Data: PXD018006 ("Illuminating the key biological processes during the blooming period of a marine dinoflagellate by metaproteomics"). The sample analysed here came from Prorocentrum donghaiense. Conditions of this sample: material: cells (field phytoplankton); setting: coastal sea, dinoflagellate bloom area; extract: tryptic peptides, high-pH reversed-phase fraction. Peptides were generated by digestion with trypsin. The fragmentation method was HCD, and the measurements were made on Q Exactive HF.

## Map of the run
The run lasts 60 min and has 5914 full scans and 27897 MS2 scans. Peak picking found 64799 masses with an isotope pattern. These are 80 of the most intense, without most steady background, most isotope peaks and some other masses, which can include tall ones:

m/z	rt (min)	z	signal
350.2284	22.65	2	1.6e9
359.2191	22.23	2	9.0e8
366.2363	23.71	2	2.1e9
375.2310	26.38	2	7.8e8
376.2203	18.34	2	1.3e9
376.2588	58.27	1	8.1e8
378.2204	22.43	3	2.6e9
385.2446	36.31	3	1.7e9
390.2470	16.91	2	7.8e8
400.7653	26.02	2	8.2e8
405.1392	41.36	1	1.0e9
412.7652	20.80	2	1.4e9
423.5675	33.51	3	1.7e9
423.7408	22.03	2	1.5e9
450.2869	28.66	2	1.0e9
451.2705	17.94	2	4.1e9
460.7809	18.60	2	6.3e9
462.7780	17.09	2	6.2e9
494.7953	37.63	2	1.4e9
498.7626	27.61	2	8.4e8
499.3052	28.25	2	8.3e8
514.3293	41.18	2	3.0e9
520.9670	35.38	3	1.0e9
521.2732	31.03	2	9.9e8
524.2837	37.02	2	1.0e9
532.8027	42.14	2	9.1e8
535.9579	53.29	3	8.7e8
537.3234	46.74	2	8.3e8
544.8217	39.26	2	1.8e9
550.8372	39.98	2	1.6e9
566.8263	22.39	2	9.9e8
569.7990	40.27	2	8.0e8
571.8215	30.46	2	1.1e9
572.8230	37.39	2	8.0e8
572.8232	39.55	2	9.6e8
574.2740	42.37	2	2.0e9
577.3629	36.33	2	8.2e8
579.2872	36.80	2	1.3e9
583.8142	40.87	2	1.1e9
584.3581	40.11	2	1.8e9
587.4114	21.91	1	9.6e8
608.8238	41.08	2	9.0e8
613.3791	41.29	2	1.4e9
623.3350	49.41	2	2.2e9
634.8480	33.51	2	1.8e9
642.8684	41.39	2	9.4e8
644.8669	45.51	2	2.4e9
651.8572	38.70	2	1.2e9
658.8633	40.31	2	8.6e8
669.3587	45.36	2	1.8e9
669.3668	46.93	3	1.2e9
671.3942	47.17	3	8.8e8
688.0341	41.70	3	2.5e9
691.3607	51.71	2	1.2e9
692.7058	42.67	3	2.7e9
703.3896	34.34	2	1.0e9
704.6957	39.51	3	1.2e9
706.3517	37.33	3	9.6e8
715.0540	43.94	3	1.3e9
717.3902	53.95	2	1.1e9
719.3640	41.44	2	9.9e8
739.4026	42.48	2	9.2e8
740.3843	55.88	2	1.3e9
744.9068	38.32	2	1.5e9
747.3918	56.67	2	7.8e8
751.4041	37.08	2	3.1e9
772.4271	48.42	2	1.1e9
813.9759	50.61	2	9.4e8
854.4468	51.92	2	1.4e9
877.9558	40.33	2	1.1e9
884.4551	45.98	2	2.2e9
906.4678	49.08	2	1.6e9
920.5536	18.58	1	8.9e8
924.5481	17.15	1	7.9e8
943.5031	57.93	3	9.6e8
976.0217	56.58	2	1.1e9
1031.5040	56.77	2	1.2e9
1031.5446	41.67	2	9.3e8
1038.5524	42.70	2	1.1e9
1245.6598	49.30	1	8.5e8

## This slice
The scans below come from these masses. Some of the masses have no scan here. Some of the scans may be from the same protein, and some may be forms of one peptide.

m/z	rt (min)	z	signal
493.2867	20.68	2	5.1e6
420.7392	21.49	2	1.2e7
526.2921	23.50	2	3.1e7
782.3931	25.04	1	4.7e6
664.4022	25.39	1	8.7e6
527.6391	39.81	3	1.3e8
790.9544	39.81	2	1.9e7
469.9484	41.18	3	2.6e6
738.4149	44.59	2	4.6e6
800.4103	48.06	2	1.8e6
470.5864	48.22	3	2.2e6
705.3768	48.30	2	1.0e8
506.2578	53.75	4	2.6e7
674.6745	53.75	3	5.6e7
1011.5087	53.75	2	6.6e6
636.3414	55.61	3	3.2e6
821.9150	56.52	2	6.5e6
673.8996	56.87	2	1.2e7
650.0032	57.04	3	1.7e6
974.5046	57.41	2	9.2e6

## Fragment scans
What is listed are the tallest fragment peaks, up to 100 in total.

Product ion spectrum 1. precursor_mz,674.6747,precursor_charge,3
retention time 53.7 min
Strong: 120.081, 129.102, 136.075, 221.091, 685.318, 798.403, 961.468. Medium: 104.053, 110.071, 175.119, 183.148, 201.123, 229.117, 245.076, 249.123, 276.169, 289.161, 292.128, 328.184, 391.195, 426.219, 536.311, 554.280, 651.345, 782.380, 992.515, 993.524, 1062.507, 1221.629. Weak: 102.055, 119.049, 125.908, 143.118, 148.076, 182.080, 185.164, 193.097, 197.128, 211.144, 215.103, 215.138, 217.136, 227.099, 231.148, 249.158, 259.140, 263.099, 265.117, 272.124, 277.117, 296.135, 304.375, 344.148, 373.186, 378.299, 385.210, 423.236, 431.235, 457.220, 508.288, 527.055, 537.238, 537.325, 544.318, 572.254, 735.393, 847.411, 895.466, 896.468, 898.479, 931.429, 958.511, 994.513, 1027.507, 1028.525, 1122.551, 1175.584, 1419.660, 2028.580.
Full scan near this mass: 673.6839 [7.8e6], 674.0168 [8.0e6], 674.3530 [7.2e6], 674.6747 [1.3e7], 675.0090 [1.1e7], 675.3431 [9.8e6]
Sequence: FKDLVDELTYIMQHNR
Confidence in the match: 99%
Annotated peaks: 136.08 [immonium Y] | 685.32 [y5] | 120.08 [immonium F] | 961.47 [y7] | 798.40 [y6] | 1062.51 [y8] | 554.28 [y4] | 229.12 [internal-DL] | 201.12 [internal-DL-CO] | 426.22 [y3] | 175.12 [y1] | 276.17 [b2] | 110.07 [immonium H] | 391.20 [b3] | 104.05 [immonium M] | 245.08 [internal-DE] | 328.18 [internal-DLV] | 289.16 [y2] | 1419.66 [y11] | 215.14 [internal-LT] | 259.14 [b2-NH3] | 1175.58 [y9] | 847.41 [b7] | 102.06 [immonium E] | 215.10 [internal-VD] | 197.13 [internal-LT-H2O] | 373.19 [b3-H2O] | 265.12 [internal-TY]

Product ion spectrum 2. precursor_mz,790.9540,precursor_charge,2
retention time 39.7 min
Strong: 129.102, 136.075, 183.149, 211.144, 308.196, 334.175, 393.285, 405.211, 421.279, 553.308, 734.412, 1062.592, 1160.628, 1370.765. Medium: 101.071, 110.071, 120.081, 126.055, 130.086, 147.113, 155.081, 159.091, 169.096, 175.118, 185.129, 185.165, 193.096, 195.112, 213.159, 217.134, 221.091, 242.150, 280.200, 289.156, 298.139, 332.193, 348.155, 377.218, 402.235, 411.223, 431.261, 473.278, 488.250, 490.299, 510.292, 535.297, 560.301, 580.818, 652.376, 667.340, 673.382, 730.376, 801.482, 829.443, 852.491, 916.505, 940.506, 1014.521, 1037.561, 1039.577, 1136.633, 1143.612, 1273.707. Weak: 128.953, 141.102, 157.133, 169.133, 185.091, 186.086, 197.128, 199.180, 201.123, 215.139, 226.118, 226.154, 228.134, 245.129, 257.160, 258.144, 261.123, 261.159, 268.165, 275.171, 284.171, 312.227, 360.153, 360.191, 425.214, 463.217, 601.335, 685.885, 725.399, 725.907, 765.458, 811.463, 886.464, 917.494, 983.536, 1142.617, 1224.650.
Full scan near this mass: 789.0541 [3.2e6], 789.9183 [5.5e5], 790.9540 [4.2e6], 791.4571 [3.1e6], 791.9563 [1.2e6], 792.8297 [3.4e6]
Sequence: IPPIPFDKLEVGQK
Confidence in the match: 99%
Annotated peaks: 308.20 [b3] | 1160.63 [y10] | 183.15 [a2] | 211.14 [b2] | 734.41 [y13 2+] | 1370.77 [y12] | 129.10 [y1-H2O] | 421.28 [b4] | 393.29 [a4] | 801.48 [y7] | 147.11 [y1] | 431.26 [y4] | 332.19 [y3] | 120.08 [immonium F] | 730.38 [internal-PFDKLE] | 580.82 [y10 2+] | 195.11 [internal-PP] | 560.30 [y5] | 488.25 [internal-PFDK] | 673.38 [y6] | 667.34 [internal-PPIPFD] | 916.51 [y8] | 130.09 [y1-NH3] | 217.13 [internal-PF-CO] | 280.20 [a3] | 1273.71 [y11] | 1143.61 [y10-NH3] | 101.07 [immonium Q] | 1142.62 [y10-H2O] | 258.14 [y2-NH3] | 360.15 [internal-PFD] | 275.17 [y2] | 685.89 [y12 2+] | 186.09 [internal-GQ] | 601.34 [internal-PFDKL] | 245.13 [internal-PF] | 257.16 [y2-H2O]

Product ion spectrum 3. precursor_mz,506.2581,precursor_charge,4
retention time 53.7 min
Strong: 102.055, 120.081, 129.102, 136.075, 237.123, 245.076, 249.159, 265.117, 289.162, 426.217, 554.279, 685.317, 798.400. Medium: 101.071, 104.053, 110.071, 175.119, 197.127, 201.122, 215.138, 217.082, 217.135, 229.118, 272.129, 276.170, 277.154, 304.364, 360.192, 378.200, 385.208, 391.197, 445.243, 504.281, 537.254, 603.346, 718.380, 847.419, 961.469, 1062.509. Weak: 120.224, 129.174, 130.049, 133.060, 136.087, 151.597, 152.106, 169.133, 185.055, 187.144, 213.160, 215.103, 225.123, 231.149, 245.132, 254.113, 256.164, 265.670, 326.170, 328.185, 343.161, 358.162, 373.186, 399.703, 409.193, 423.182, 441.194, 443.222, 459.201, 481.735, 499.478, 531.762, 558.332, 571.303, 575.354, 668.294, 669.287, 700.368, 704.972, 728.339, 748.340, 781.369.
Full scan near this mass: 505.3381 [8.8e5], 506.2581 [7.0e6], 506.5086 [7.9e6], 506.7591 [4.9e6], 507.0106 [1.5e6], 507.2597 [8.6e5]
The same neutral mass as scan 1, at another charge and at about the same time. Recurring here: that scan's y1, y2, y3, y4, y5, y6, y7 and y8.
Sequence: FKDLVDELTYIMQHNR
Confidence in the match: 99%
Annotated peaks: 685.32 [y5] | 237.12 [internal-TY-CO] | 136.08 [immonium Y] | 120.08 [immonium F] | 798.40 [y6] | 265.12 [internal-TY] | 554.28 [y4] | 249.16 [internal-YI-CO] | 245.08 [internal-DE] | 426.22 [y3] | 102.06 [immonium E] | 289.16 [y2] | 201.12 [internal-DL-CO] | 215.14 [internal-LT] | 217.08 [internal-DE-CO] | 229.12 [internal-DL] | 961.47 [y7] | 847.42 [b7] | 175.12 [y1] | 504.28 [b4] | 391.20 [b3] | 378.20 [internal-LTY] | 101.07 [immonium Q] | 360.19 [internal-LTY-H2O] | 276.17 [b2] | 1062.51 [y8] | 110.07 [immonium H] | 537.25 [y4-NH3] | 603.35 [b5] | 104.05 [immonium M] | 718.38 [b6] | 277.15 [internal-YI] | 217.14 [internal-IM-CO] | 197.13 [internal-LT-H2O] | 668.29 [y5-NH3] | 328.19 [internal-DLV] | 187.14 [internal-LT-CO] | 343.16 [y5 2+] | 531.76 [y8 2+] | 409.19 [y3-NH3] | 358.16 [internal-DEL] | 373.19 [b3-H2O] | 399.70 [y6 2+] | 213.16 [internal-LV] | 575.35 [a5] | 215.10 [internal-VD] | 700.37 [b6-H2O] | 781.37 [y6-NH3] | 245.13 [internal-IM]

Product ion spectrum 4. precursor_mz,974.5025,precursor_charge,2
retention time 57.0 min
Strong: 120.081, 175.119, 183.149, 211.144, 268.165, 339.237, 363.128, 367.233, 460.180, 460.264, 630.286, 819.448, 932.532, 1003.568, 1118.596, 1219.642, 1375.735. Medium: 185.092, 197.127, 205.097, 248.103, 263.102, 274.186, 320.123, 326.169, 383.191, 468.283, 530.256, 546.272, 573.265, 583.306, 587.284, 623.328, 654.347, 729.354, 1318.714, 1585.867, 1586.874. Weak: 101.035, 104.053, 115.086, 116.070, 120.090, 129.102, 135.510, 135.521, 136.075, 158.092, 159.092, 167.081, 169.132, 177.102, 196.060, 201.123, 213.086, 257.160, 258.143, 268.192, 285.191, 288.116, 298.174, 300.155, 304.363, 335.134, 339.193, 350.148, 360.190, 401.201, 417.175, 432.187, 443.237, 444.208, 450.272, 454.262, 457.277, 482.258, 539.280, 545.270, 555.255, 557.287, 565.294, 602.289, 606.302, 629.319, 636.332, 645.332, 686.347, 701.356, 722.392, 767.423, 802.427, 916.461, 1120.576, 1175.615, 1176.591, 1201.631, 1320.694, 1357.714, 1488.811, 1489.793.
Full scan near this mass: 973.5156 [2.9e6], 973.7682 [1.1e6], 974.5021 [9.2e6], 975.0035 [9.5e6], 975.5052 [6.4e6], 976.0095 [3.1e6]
Sequence: [Carbamyl]-GFDPLGVTDALPVYWVR
Confidence in the match: 90%
Annotated peaks: 819.45 [y6] | 1219.64 [y10] | 268.17 [internal-PLG] | 460.18 [b4] | 183.15 [internal-PL-CO] | 630.29 [b6] | 1375.74 [y12] | 363.13 [b3] | 1003.57 [y8] | 211.14 [internal-PL] | 120.08 [immonium F] | 367.23 [internal-PLGV] | 175.12 [y1] | 932.53 [y7] | 1118.60 [y9] | 460.26 [y3] | 263.10 [internal-FD] | 573.27 [b5] | 623.33 [y4] | 1318.71 [y11] | 274.19 [y2] | 583.31 [internal-PLGVTD] | 383.19 [internal-DPLG] | 729.35 [b7] | 248.10 [b2] | 1586.87 [y14 iso1] | 1585.87 [y14] | 468.28 [internal-PLGVT] | 185.09 [internal-DP-CO] | 326.17 [internal-DPL] | 197.13 [internal-PV] | 546.27 [internal-PVYW] | 555.26 [b5-H2O] | 802.43 [y6-NH3] | 360.19 [internal-PVY] | 432.19 [a4] | 722.39 [y5] | 545.27 [a5] | 1488.81 [y13] | 136.08 [immonium Y] | 606.30 [y4-NH3] | 701.36 [a7] | 158.09 [y1-NH3] | 257.16 [y2-NH3] | 288.12 [internal-TDA] | 101.04 [b1] | 443.24 [y3-NH3] | 213.09 [internal-DP] | 1201.63 [y10-H2O] | 169.13 [internal-PV-CO] | 335.13 [a3] | 401.20 [internal-TDAL] | 258.14 [internal-GVT] | 1357.71 [y12-H2O] | 350.15 [internal-YW] | 159.09 [immonium W] | 201.12 [internal-VT] | 602.29 [a6] | 300.16 [internal-DAL]

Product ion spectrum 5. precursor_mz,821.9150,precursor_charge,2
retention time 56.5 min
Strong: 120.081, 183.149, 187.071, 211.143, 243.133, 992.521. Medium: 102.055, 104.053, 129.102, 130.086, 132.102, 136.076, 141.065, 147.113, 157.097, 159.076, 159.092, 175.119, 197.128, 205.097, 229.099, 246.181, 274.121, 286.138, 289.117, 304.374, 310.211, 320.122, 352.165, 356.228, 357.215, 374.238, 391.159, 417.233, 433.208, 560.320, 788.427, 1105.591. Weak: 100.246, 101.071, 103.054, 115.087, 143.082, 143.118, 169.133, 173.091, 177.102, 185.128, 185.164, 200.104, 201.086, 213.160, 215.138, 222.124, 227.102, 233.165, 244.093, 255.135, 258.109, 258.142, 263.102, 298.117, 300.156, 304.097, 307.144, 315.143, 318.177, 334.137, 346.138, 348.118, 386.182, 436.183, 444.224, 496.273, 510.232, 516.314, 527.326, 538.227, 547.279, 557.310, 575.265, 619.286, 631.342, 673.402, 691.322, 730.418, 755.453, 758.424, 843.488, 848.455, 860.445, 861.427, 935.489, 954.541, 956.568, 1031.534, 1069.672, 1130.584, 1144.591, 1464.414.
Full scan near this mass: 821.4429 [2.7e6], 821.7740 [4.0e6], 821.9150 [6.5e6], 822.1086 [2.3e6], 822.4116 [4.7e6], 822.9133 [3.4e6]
Sequence: ADFGFLGFDLWQVK
Confidence in the match: 99%
Annotated peaks: 120.08 [immonium F] | 187.07 [b2] | 992.52 [y8] | 159.08 [a2] | 560.32 [y4] | 1105.59 [y9] | 147.11 [y1] | 320.12 [internal-DFG] | 159.09 [immonium W] | 391.16 [b4] | 352.17 [internal-FGF] | 357.22 [y3-NH3] | 129.10 [y1-H2O] | 433.21 [internal-LGFD] | 246.18 [y2] | 374.24 [y3] | 788.43 [y6] | 356.23 [y3-H2O] | 130.09 [y1-NH3] | 935.49 [y7] | 510.23 [a5] | 538.23 [b5] | 673.40 [y5] | 101.07 [immonium Q] | 334.14 [b3]

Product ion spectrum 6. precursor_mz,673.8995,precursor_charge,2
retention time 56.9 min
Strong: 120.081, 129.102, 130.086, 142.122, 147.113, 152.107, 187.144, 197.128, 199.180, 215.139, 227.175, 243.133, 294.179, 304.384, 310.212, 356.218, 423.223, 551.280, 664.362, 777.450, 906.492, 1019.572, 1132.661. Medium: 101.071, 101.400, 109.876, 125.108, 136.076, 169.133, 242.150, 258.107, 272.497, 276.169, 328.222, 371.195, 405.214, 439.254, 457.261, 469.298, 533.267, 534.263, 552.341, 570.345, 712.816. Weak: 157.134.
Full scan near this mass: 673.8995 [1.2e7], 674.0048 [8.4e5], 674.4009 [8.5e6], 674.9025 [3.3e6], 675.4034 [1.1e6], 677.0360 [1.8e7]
Sequence: LTLLELLQEFK
Confidence in the match: 99%
Annotated peaks: 215.14 [b2] | 187.14 [a2] | 310.21 [b3-H2O] | 197.13 [b2-H2O] | 906.49 [y7] | 1019.57 [y8] | 777.45 [y6] | 199.18 [internal-LL-CO] | 294.18 [y2] | 664.36 [y5] | 147.11 [y1] | 551.28 [y4] | 120.08 [immonium F] | 227.18 [internal-LL] | 356.22 [internal-LLE] | 243.13 [internal-LE] | 129.10 [y1-H2O] | 130.09 [y1-NH3] | 423.22 [y3] | 1132.66 [y9] | 242.15 [internal-LQ] | 405.21 [y3-H2O] | 328.22 [b3] | 258.11 [internal-QE] | 552.34 [b5-H2O] | 534.26 [y4-NH3] | 457.26 [internal-TLLE] | 469.30 [internal-LLEL] | 101.07 [immonium Q] | 276.17 [y2-H2O] | 570.35 [b5] | 533.27 [y4-H2O]

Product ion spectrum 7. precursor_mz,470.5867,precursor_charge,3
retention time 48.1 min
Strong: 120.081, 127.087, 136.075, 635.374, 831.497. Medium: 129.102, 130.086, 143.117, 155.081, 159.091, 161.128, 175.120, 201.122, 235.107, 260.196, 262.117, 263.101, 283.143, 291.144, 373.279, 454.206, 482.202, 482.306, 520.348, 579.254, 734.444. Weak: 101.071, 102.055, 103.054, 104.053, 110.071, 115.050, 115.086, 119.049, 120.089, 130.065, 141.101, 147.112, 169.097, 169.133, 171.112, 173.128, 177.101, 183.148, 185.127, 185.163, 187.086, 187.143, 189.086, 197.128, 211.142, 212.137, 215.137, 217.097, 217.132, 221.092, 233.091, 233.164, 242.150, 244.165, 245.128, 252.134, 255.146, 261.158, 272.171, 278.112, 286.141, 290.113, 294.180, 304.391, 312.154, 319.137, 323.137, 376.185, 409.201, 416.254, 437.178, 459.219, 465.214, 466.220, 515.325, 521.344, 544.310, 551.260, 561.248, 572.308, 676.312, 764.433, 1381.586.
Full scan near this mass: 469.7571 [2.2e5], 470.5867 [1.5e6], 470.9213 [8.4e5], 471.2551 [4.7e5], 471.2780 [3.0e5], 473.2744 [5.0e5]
Sequence: GGFYGPPVDFIIK
Confidence in the match: 99%
Annotated peaks: 120.08 [immonium F] | 136.08 [immonium Y] | 635.37 [y5] | 831.50 [y7] | 127.09 [internal-GP-CO] | 260.20 [y2] | 520.35 [y4] | 482.20 [b5] | 454.21 [a5] | 155.08 [internal-GP] | 373.28 [y3] | 263.10 [internal-DF] | 235.11 [internal-DF-CO] | 262.12 [b3] | 734.44 [y6] | 129.10 [y1-H2O] | 130.09 [y1-NH3] | 579.25 [b6] | 169.13 [internal-PV-CO] | 312.15 [internal-PVD] | 551.26 [a6] | 376.19 [internal-DFI] | 561.25 [b6-H2O] | 147.11 [y1] | 459.22 [internal-PVDF] | 115.05 [b2] | 294.18 [internal-PPV] | 233.16 [internal-FI-CO] | 197.13 [internal-PV] | 261.16 [internal-FI] | 676.31 [b7] | 187.14 [y3 2+] | 416.25 [y7 2+] | 572.31 [internal-PVDFI] | 221.09 [internal-YG] | 252.13 [internal-GPP] | 465.21 [internal-FYGP]

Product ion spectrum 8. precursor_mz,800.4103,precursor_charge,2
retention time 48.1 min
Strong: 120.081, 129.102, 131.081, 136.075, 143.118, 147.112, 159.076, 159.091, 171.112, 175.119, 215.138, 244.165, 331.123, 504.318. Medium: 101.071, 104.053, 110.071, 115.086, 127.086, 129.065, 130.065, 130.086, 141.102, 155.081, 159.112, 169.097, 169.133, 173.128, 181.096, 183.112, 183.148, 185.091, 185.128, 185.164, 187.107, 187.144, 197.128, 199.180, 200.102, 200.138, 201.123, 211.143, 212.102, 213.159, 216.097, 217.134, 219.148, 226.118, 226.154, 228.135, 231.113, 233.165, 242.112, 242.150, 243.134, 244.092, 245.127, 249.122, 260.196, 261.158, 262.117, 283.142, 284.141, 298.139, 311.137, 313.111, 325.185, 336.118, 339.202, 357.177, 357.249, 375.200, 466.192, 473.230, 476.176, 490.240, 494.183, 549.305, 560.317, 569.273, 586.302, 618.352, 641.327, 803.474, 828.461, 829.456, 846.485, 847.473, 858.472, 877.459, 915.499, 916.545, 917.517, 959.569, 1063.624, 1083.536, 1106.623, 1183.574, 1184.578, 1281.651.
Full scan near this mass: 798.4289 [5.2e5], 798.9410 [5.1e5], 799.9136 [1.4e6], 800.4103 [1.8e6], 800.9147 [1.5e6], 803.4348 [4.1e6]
Sequence: SAGDYFLGK[Carbamyl]NFLPK
Confidence in the match: 90%
Annotated peaks: 120.08 [immonium F] | 244.17 [y2] | 136.08 [immonium Y] | 129.10 [y1-H2O] | 147.11 [y1] | 504.32 [y4] | 159.08 [b2] | 131.08 [a2] | 331.12 [b4] | 846.49 [y7] | 130.09 [y1-NH3] | 244.09 [internal-AGD] | 226.15 [y2-H2O] | 959.57 [y8] | 829.46 [y7-NH3] | 216.10 [b3] | 313.11 [b4-H2O] | 494.18 [b5] | 357.25 [y3] | 375.20 [internal-NFL] | 476.18 [b5-H2O] | 466.19 [a5] | 1106.62 [y9] | 490.24 [internal-GK[Carbamyl]NF] | 618.35 [y5] | 336.12 [internal-GDY]

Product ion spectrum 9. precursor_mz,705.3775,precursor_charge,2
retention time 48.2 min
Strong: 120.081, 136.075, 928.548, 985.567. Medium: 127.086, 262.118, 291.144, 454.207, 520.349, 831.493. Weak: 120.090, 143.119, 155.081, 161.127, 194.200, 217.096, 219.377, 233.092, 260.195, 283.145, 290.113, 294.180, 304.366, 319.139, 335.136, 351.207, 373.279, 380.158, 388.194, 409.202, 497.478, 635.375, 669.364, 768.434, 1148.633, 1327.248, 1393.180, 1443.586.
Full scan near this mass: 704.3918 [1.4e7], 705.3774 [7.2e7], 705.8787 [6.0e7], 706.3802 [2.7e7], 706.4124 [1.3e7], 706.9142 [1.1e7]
The same neutral mass as scan 7, at another charge and at about the same time. The peaks in common include scan 7's b3, y2, y3, y4, y5 and y7.
Sequence: GGFYGPPVDFIIK
Confidence in the match: 99%
Annotated peaks: 120.08 [immonium F] | 136.08 [immonium Y] | 985.57 [y9] | 928.55 [y8] | 831.49 [y7] | 262.12 [b3] | 520.35 [y4] | 127.09 [internal-GP-CO] | 373.28 [y3] | 1148.63 [y10] | 155.08 [internal-GP] | 294.18 [internal-PPV] | 635.38 [y5] | 260.20 [y2]

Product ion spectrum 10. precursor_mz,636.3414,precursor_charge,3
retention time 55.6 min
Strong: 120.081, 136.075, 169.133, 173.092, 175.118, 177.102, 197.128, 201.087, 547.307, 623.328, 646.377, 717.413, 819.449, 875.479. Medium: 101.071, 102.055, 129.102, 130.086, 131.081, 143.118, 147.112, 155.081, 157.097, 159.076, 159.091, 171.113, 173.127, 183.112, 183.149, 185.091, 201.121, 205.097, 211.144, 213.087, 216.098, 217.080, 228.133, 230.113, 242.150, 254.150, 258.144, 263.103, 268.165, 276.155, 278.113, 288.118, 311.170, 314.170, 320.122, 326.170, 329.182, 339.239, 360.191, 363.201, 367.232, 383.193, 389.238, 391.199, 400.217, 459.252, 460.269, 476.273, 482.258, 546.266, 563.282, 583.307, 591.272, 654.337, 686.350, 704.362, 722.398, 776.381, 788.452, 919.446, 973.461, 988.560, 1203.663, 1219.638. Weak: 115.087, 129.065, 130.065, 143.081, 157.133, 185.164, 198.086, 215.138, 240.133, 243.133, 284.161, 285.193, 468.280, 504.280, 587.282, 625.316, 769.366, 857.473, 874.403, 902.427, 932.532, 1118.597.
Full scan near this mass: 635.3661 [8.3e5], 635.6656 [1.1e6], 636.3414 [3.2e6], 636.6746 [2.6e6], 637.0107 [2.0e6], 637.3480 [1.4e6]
Sequence: GFDPLGVTDALPVYWVR with an M+2 precursor
Confidence in the match: 90%
Annotated peaks: 819.45 [y6] | 177.10 [a2] | 120.08 [immonium F] | 623.33 [y4] | 136.08 [immonium Y] | 175.12 [y1] | 205.10 [b2] | 722.40 [y5] | 268.17 [internal-PLG] | 288.12 [internal-TDA] | 320.12 [b3] | 686.35 [b7] | 159.09 [immonium W] | 583.31 [internal-PLGVTD] | 258.14 [internal-GVT] | 460.27 [y3] | 367.23 [internal-PLGV] | 383.19 [internal-DPLG] | 360.19 [internal-PVY] | 326.17 [internal-DPL] | 1219.64 [y10] | 973.46 [b10] | 240.13 [internal-GVT-H2O] | 902.43 [b9] | 1118.60 [y9] | 468.28 [internal-PLGVT] | 932.53 [y7] | 587.28 [b6]

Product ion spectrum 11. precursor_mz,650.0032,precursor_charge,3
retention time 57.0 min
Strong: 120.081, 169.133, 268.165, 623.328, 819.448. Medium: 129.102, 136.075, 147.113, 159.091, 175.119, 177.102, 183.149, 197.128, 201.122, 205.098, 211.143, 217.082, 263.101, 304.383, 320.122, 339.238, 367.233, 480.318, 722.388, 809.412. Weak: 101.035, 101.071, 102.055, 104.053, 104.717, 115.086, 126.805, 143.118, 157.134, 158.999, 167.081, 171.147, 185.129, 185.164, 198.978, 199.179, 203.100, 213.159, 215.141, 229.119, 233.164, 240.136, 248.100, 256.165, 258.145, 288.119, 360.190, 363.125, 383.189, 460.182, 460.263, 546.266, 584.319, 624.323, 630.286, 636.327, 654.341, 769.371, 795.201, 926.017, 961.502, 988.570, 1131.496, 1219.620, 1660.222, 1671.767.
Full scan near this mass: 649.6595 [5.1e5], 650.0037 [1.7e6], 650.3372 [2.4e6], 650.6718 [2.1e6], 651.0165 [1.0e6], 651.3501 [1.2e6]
The same neutral mass as scan 4, at another charge and at about the same time. Recurring here: that scan's b3, b4, b6, y1, y3, y4, y5 and y6.
Sequence: [Carbamyl]-GFDPLGVTDALPVYWVR
Confidence in the match: 85%
Alternative assignments: anything else (15%)
Annotated peaks: 120.08 [immonium F] | 819.45 [y6] | 268.17 [internal-PLG] | 623.33 [y4] | 169.13 [internal-PV-CO] | 183.15 [internal-PL-CO] | 136.08 [immonium Y] | 175.12 [y1] | 197.13 [internal-PV] | 211.14 [internal-PL] | 263.10 [internal-FD] | 159.09 [immonium W] | 722.39 [y5] | 201.12 [internal-VT] | 367.23 [internal-PLGV] | 217.08 [internal-TD] | 460.26 [y3] | 630.29 [b6] | 248.10 [b2] | 157.13 [internal-AL-CO] | 288.12 [internal-TDA] | 101.04 [b1] | 460.18 [b4] | 258.15 [internal-GVT] | 360.19 [internal-PVY] | 546.27 [internal-PVYW] | 363.13 [b3] | 383.19 [internal-DPLG] | 240.14 [internal-GVT-H2O] | 185.13 [internal-AL]

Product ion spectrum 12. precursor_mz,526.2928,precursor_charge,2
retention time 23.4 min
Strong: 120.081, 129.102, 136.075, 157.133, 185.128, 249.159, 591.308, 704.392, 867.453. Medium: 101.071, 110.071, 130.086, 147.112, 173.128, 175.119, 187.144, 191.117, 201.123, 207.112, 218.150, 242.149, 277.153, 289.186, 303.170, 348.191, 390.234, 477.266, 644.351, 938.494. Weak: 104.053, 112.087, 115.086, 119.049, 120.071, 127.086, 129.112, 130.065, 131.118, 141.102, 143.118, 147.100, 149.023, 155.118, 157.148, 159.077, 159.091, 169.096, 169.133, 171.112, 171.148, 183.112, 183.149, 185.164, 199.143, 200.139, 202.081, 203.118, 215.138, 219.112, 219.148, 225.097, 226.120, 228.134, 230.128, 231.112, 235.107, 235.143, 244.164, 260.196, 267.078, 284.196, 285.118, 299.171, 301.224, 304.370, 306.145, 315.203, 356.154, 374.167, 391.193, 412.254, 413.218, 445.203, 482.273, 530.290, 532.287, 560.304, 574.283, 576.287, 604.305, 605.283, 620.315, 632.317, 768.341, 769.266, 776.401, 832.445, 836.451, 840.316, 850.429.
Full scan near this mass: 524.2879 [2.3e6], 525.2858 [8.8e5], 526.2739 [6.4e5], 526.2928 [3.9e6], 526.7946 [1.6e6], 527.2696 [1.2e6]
Sequence: LAYLNSTAAK
Confidence in the match: 99%
Annotated peaks: 136.08 [immonium Y] | 157.13 [a2] | 185.13 [b2] | 591.31 [y6] | 249.16 [internal-YL-CO] | 867.45 [y8] | 704.39 [y7] | 129.10 [y1-H2O] | 147.11 [y1] | 938.49 [y9] | 130.09 [y1-NH3] | 477.27 [y5] | 289.19 [y3] | 348.19 [b3] | 218.15 [y2] | 277.15 [internal-YL] | 207.11 [internal-AY-CO] | 390.23 [y4] | 201.12 [y2-NH3] | 574.28 [y6-NH3] | 228.13 [internal-LN] | 235.11 [internal-AY] | 374.17 [internal-NSTA] | 850.43 [y8-NH3] | 200.14 [y2-H2O] | 202.08 [internal-NS] | 230.13 [y5-H2O 2+]

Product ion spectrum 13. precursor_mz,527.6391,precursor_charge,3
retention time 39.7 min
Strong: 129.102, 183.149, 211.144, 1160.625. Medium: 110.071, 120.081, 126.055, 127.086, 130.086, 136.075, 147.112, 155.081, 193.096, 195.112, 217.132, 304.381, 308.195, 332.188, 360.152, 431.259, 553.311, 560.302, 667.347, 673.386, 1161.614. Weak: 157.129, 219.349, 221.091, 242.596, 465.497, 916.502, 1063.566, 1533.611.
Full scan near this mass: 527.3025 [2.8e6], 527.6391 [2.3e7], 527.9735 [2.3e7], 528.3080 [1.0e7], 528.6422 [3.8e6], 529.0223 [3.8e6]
The same neutral mass as scan 2, at another charge and at about the same time. The peaks in common include that scan's b3, y1, y3, y4, y5, y6, y8 and y10.
Sequence: IPPIPFDKLEVGQK
Confidence in the match: 99%
Annotated peaks: 183.15 [a2] | 129.10 [y1-H2O] | 211.14 [b2] | 1160.63 [y10] | 120.08 [immonium F] | 147.11 [y1] | 560.30 [y5] | 673.39 [y6] | 130.09 [y1-NH3] | 431.26 [y4] | 360.15 [internal-PFD] | 308.20 [b3] | 195.11 [internal-PP] | 332.19 [y3] | 1063.57 [y9] | 916.50 [y8]

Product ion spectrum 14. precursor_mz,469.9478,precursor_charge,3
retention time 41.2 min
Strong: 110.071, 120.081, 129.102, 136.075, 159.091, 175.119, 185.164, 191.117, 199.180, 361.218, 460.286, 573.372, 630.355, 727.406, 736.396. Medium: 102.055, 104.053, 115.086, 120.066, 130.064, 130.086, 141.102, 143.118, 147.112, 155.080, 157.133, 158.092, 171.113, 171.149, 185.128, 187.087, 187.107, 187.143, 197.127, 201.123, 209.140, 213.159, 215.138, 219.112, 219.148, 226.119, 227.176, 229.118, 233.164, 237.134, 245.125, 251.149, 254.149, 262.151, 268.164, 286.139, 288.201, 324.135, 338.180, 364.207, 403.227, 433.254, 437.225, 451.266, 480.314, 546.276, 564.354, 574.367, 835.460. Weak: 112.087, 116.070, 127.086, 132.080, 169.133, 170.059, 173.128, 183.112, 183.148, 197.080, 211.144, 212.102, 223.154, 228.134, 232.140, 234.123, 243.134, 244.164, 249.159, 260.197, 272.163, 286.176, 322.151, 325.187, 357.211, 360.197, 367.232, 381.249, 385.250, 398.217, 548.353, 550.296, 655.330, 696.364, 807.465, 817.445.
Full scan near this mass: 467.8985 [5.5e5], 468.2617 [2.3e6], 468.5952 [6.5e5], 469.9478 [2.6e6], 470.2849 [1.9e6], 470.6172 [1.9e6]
Sequence: HVTLLGDVLVVSR
Confidence in the match: 99%
Annotated peaks: 460.29 [y4] | 175.12 [y1] | 110.07 [immonium H] | 573.37 [y5] | 361.22 [y3] | 736.40 [b7] | 237.13 [b2] | 451.27 [b4] | 158.09 [y1-NH3] | 209.14 [a2] | 262.15 [y2] | 268.16 [internal-VVS-H2O] | 245.13 [y2-NH3] | 433.25 [b4-H2O] | 835.46 [b8] | 338.18 [b3] | 564.35 [b5] | 286.14 [internal-LGD] | 286.18 [internal-VVS] | 807.47 [a8] | 112.09 [immonium R-NH3]

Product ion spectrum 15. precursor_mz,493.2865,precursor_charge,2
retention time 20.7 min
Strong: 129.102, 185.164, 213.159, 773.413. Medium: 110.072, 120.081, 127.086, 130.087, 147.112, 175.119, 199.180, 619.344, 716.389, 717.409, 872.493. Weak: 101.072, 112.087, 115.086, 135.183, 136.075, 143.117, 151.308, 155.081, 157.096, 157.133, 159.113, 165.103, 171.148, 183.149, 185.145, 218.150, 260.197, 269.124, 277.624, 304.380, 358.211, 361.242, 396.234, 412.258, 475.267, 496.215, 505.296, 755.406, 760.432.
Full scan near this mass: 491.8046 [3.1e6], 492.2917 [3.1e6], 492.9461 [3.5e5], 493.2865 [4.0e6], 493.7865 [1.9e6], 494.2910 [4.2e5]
Sequence: LVGPNGSTLK
Confidence in the match: 99%
Annotated peaks: 185.16 [a2] | 773.41 [y8] | 213.16 [b2] | 129.10 [y1-H2O] | 147.11 [y1] | 127.09 [internal-GP-CO] | 130.09 [y1-NH3] | 716.39 [y7] | 619.34 [y6] | 872.49 [y9] | 155.08 [internal-GP] | 505.30 [y5] | 361.24 [y3] | 755.41 [y8-H2O] | 260.20 [y2] | 157.10 [internal-VG] | 269.12 [internal-GPN]

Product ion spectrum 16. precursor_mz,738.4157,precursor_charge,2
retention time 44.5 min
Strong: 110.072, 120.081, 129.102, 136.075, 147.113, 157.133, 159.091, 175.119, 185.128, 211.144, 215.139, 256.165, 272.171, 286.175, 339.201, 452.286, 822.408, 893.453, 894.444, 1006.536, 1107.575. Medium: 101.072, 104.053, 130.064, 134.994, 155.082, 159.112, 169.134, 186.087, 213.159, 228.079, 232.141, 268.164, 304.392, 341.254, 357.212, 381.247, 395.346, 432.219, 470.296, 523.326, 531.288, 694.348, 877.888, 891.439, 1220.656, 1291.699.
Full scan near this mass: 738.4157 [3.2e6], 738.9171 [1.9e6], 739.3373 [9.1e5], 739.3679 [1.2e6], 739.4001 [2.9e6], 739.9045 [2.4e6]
Sequence: IAAITLAQYVAADR
Confidence in the match: 99%
Annotated peaks: 256.17 [b3] | 185.13 [b2] | 893.45 [y8] | 1107.58 [y10] | 175.12 [y1] | 136.08 [immonium Y] | 157.13 [a2] | 1006.54 [y9] | 822.41 [y7] | 452.29 [b5-H2O] | 215.14 [internal-IT] | 286.18 [internal-AIT] | 357.21 [internal-AAIT] | 694.35 [y6] | 470.30 [b5] | 1291.70 [y12] | 432.22 [y4] | 268.16 [internal-AIT-H2O] | 531.29 [y5] | 1220.66 [y11] | 101.07 [immonium Q]

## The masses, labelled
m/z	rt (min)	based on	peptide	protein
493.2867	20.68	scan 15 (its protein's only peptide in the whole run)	LVGPNGSTLK	KRR1 small subunit processome component (A0ABN9XTH0) (rests on one peptide)
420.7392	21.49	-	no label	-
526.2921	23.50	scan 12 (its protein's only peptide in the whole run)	LAYLNSTAAK	glycerol-3-phosphate dehydrogenase (A0ABN9QWU4) (rests on one peptide)
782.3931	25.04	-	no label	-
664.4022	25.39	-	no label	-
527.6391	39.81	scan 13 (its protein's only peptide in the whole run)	IPPIPFDKLEVGQK	S1 motif domain-containing protein (A0ABN9UK49) (rests on one peptide)
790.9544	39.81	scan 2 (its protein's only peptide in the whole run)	IPPIPFDKLEVGQK	S1 motif domain-containing protein (A0ABN9UK49) (rests on one peptide)
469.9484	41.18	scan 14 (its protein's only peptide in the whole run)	HVTLLGDVLVVSR	Uncharacterized protein (A0ABN9X4P3) (rests on one peptide)
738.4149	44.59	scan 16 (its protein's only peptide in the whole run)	IAAITLAQYVAADR	ATP-dependent RNA helicase (A0ABN9UAH9) (rests on one peptide)
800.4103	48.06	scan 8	SAGDYFLGK[Carbamyl]NFLPK	Uncharacterized protein (A0ABN9TUJ9)
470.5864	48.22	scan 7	GGFYGPPVDFIIK	Uncharacterized protein (A0ABN9TUJ9)
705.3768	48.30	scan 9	GGFYGPPVDFIIK	Uncharacterized protein (A0ABN9TUJ9)
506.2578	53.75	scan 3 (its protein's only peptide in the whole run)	FKDLVDELTYIMQHNR	VWFA domain-containing protein (A0ABN9QX01) (rests on one peptide)
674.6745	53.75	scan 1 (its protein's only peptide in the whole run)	FKDLVDELTYIMQHNR	VWFA domain-containing protein (A0ABN9QX01) (rests on one peptide)
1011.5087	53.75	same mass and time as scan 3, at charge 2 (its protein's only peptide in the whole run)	FKDLVDELTYIMQHNR	VWFA domain-containing protein (A0ABN9QX01) (rests on one peptide)
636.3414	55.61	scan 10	GFDPLGVTDALPVYWVR with an M+2 precursor	Uncharacterized protein (A0ABN9TUJ9)
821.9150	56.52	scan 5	ADFGFLGFDLWQVK	Calreticulin (A0ABN9PZZ3)
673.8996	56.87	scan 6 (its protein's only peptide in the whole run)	LTLLELLQEFK	Uncharacterized protein (A0ABN9PVG4) (rests on one peptide)
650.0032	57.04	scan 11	[Carbamyl]-GFDPLGVTDALPVYWVR	Uncharacterized protein (A0ABN9TUJ9)
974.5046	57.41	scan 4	[Carbamyl]-GFDPLGVTDALPVYWVR	Uncharacterized protein (A0ABN9TUJ9)

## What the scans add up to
- Scans 4, 7, 8, 9, 10 and 11: 3 peptides of Uncharacterized protein (PCOR1329_LOCUS42491, A0ABN9TUJ9, Prorocentrum cordatum). These scans cover residues 282-294, 377-393 and 470-483 of its 524 residues.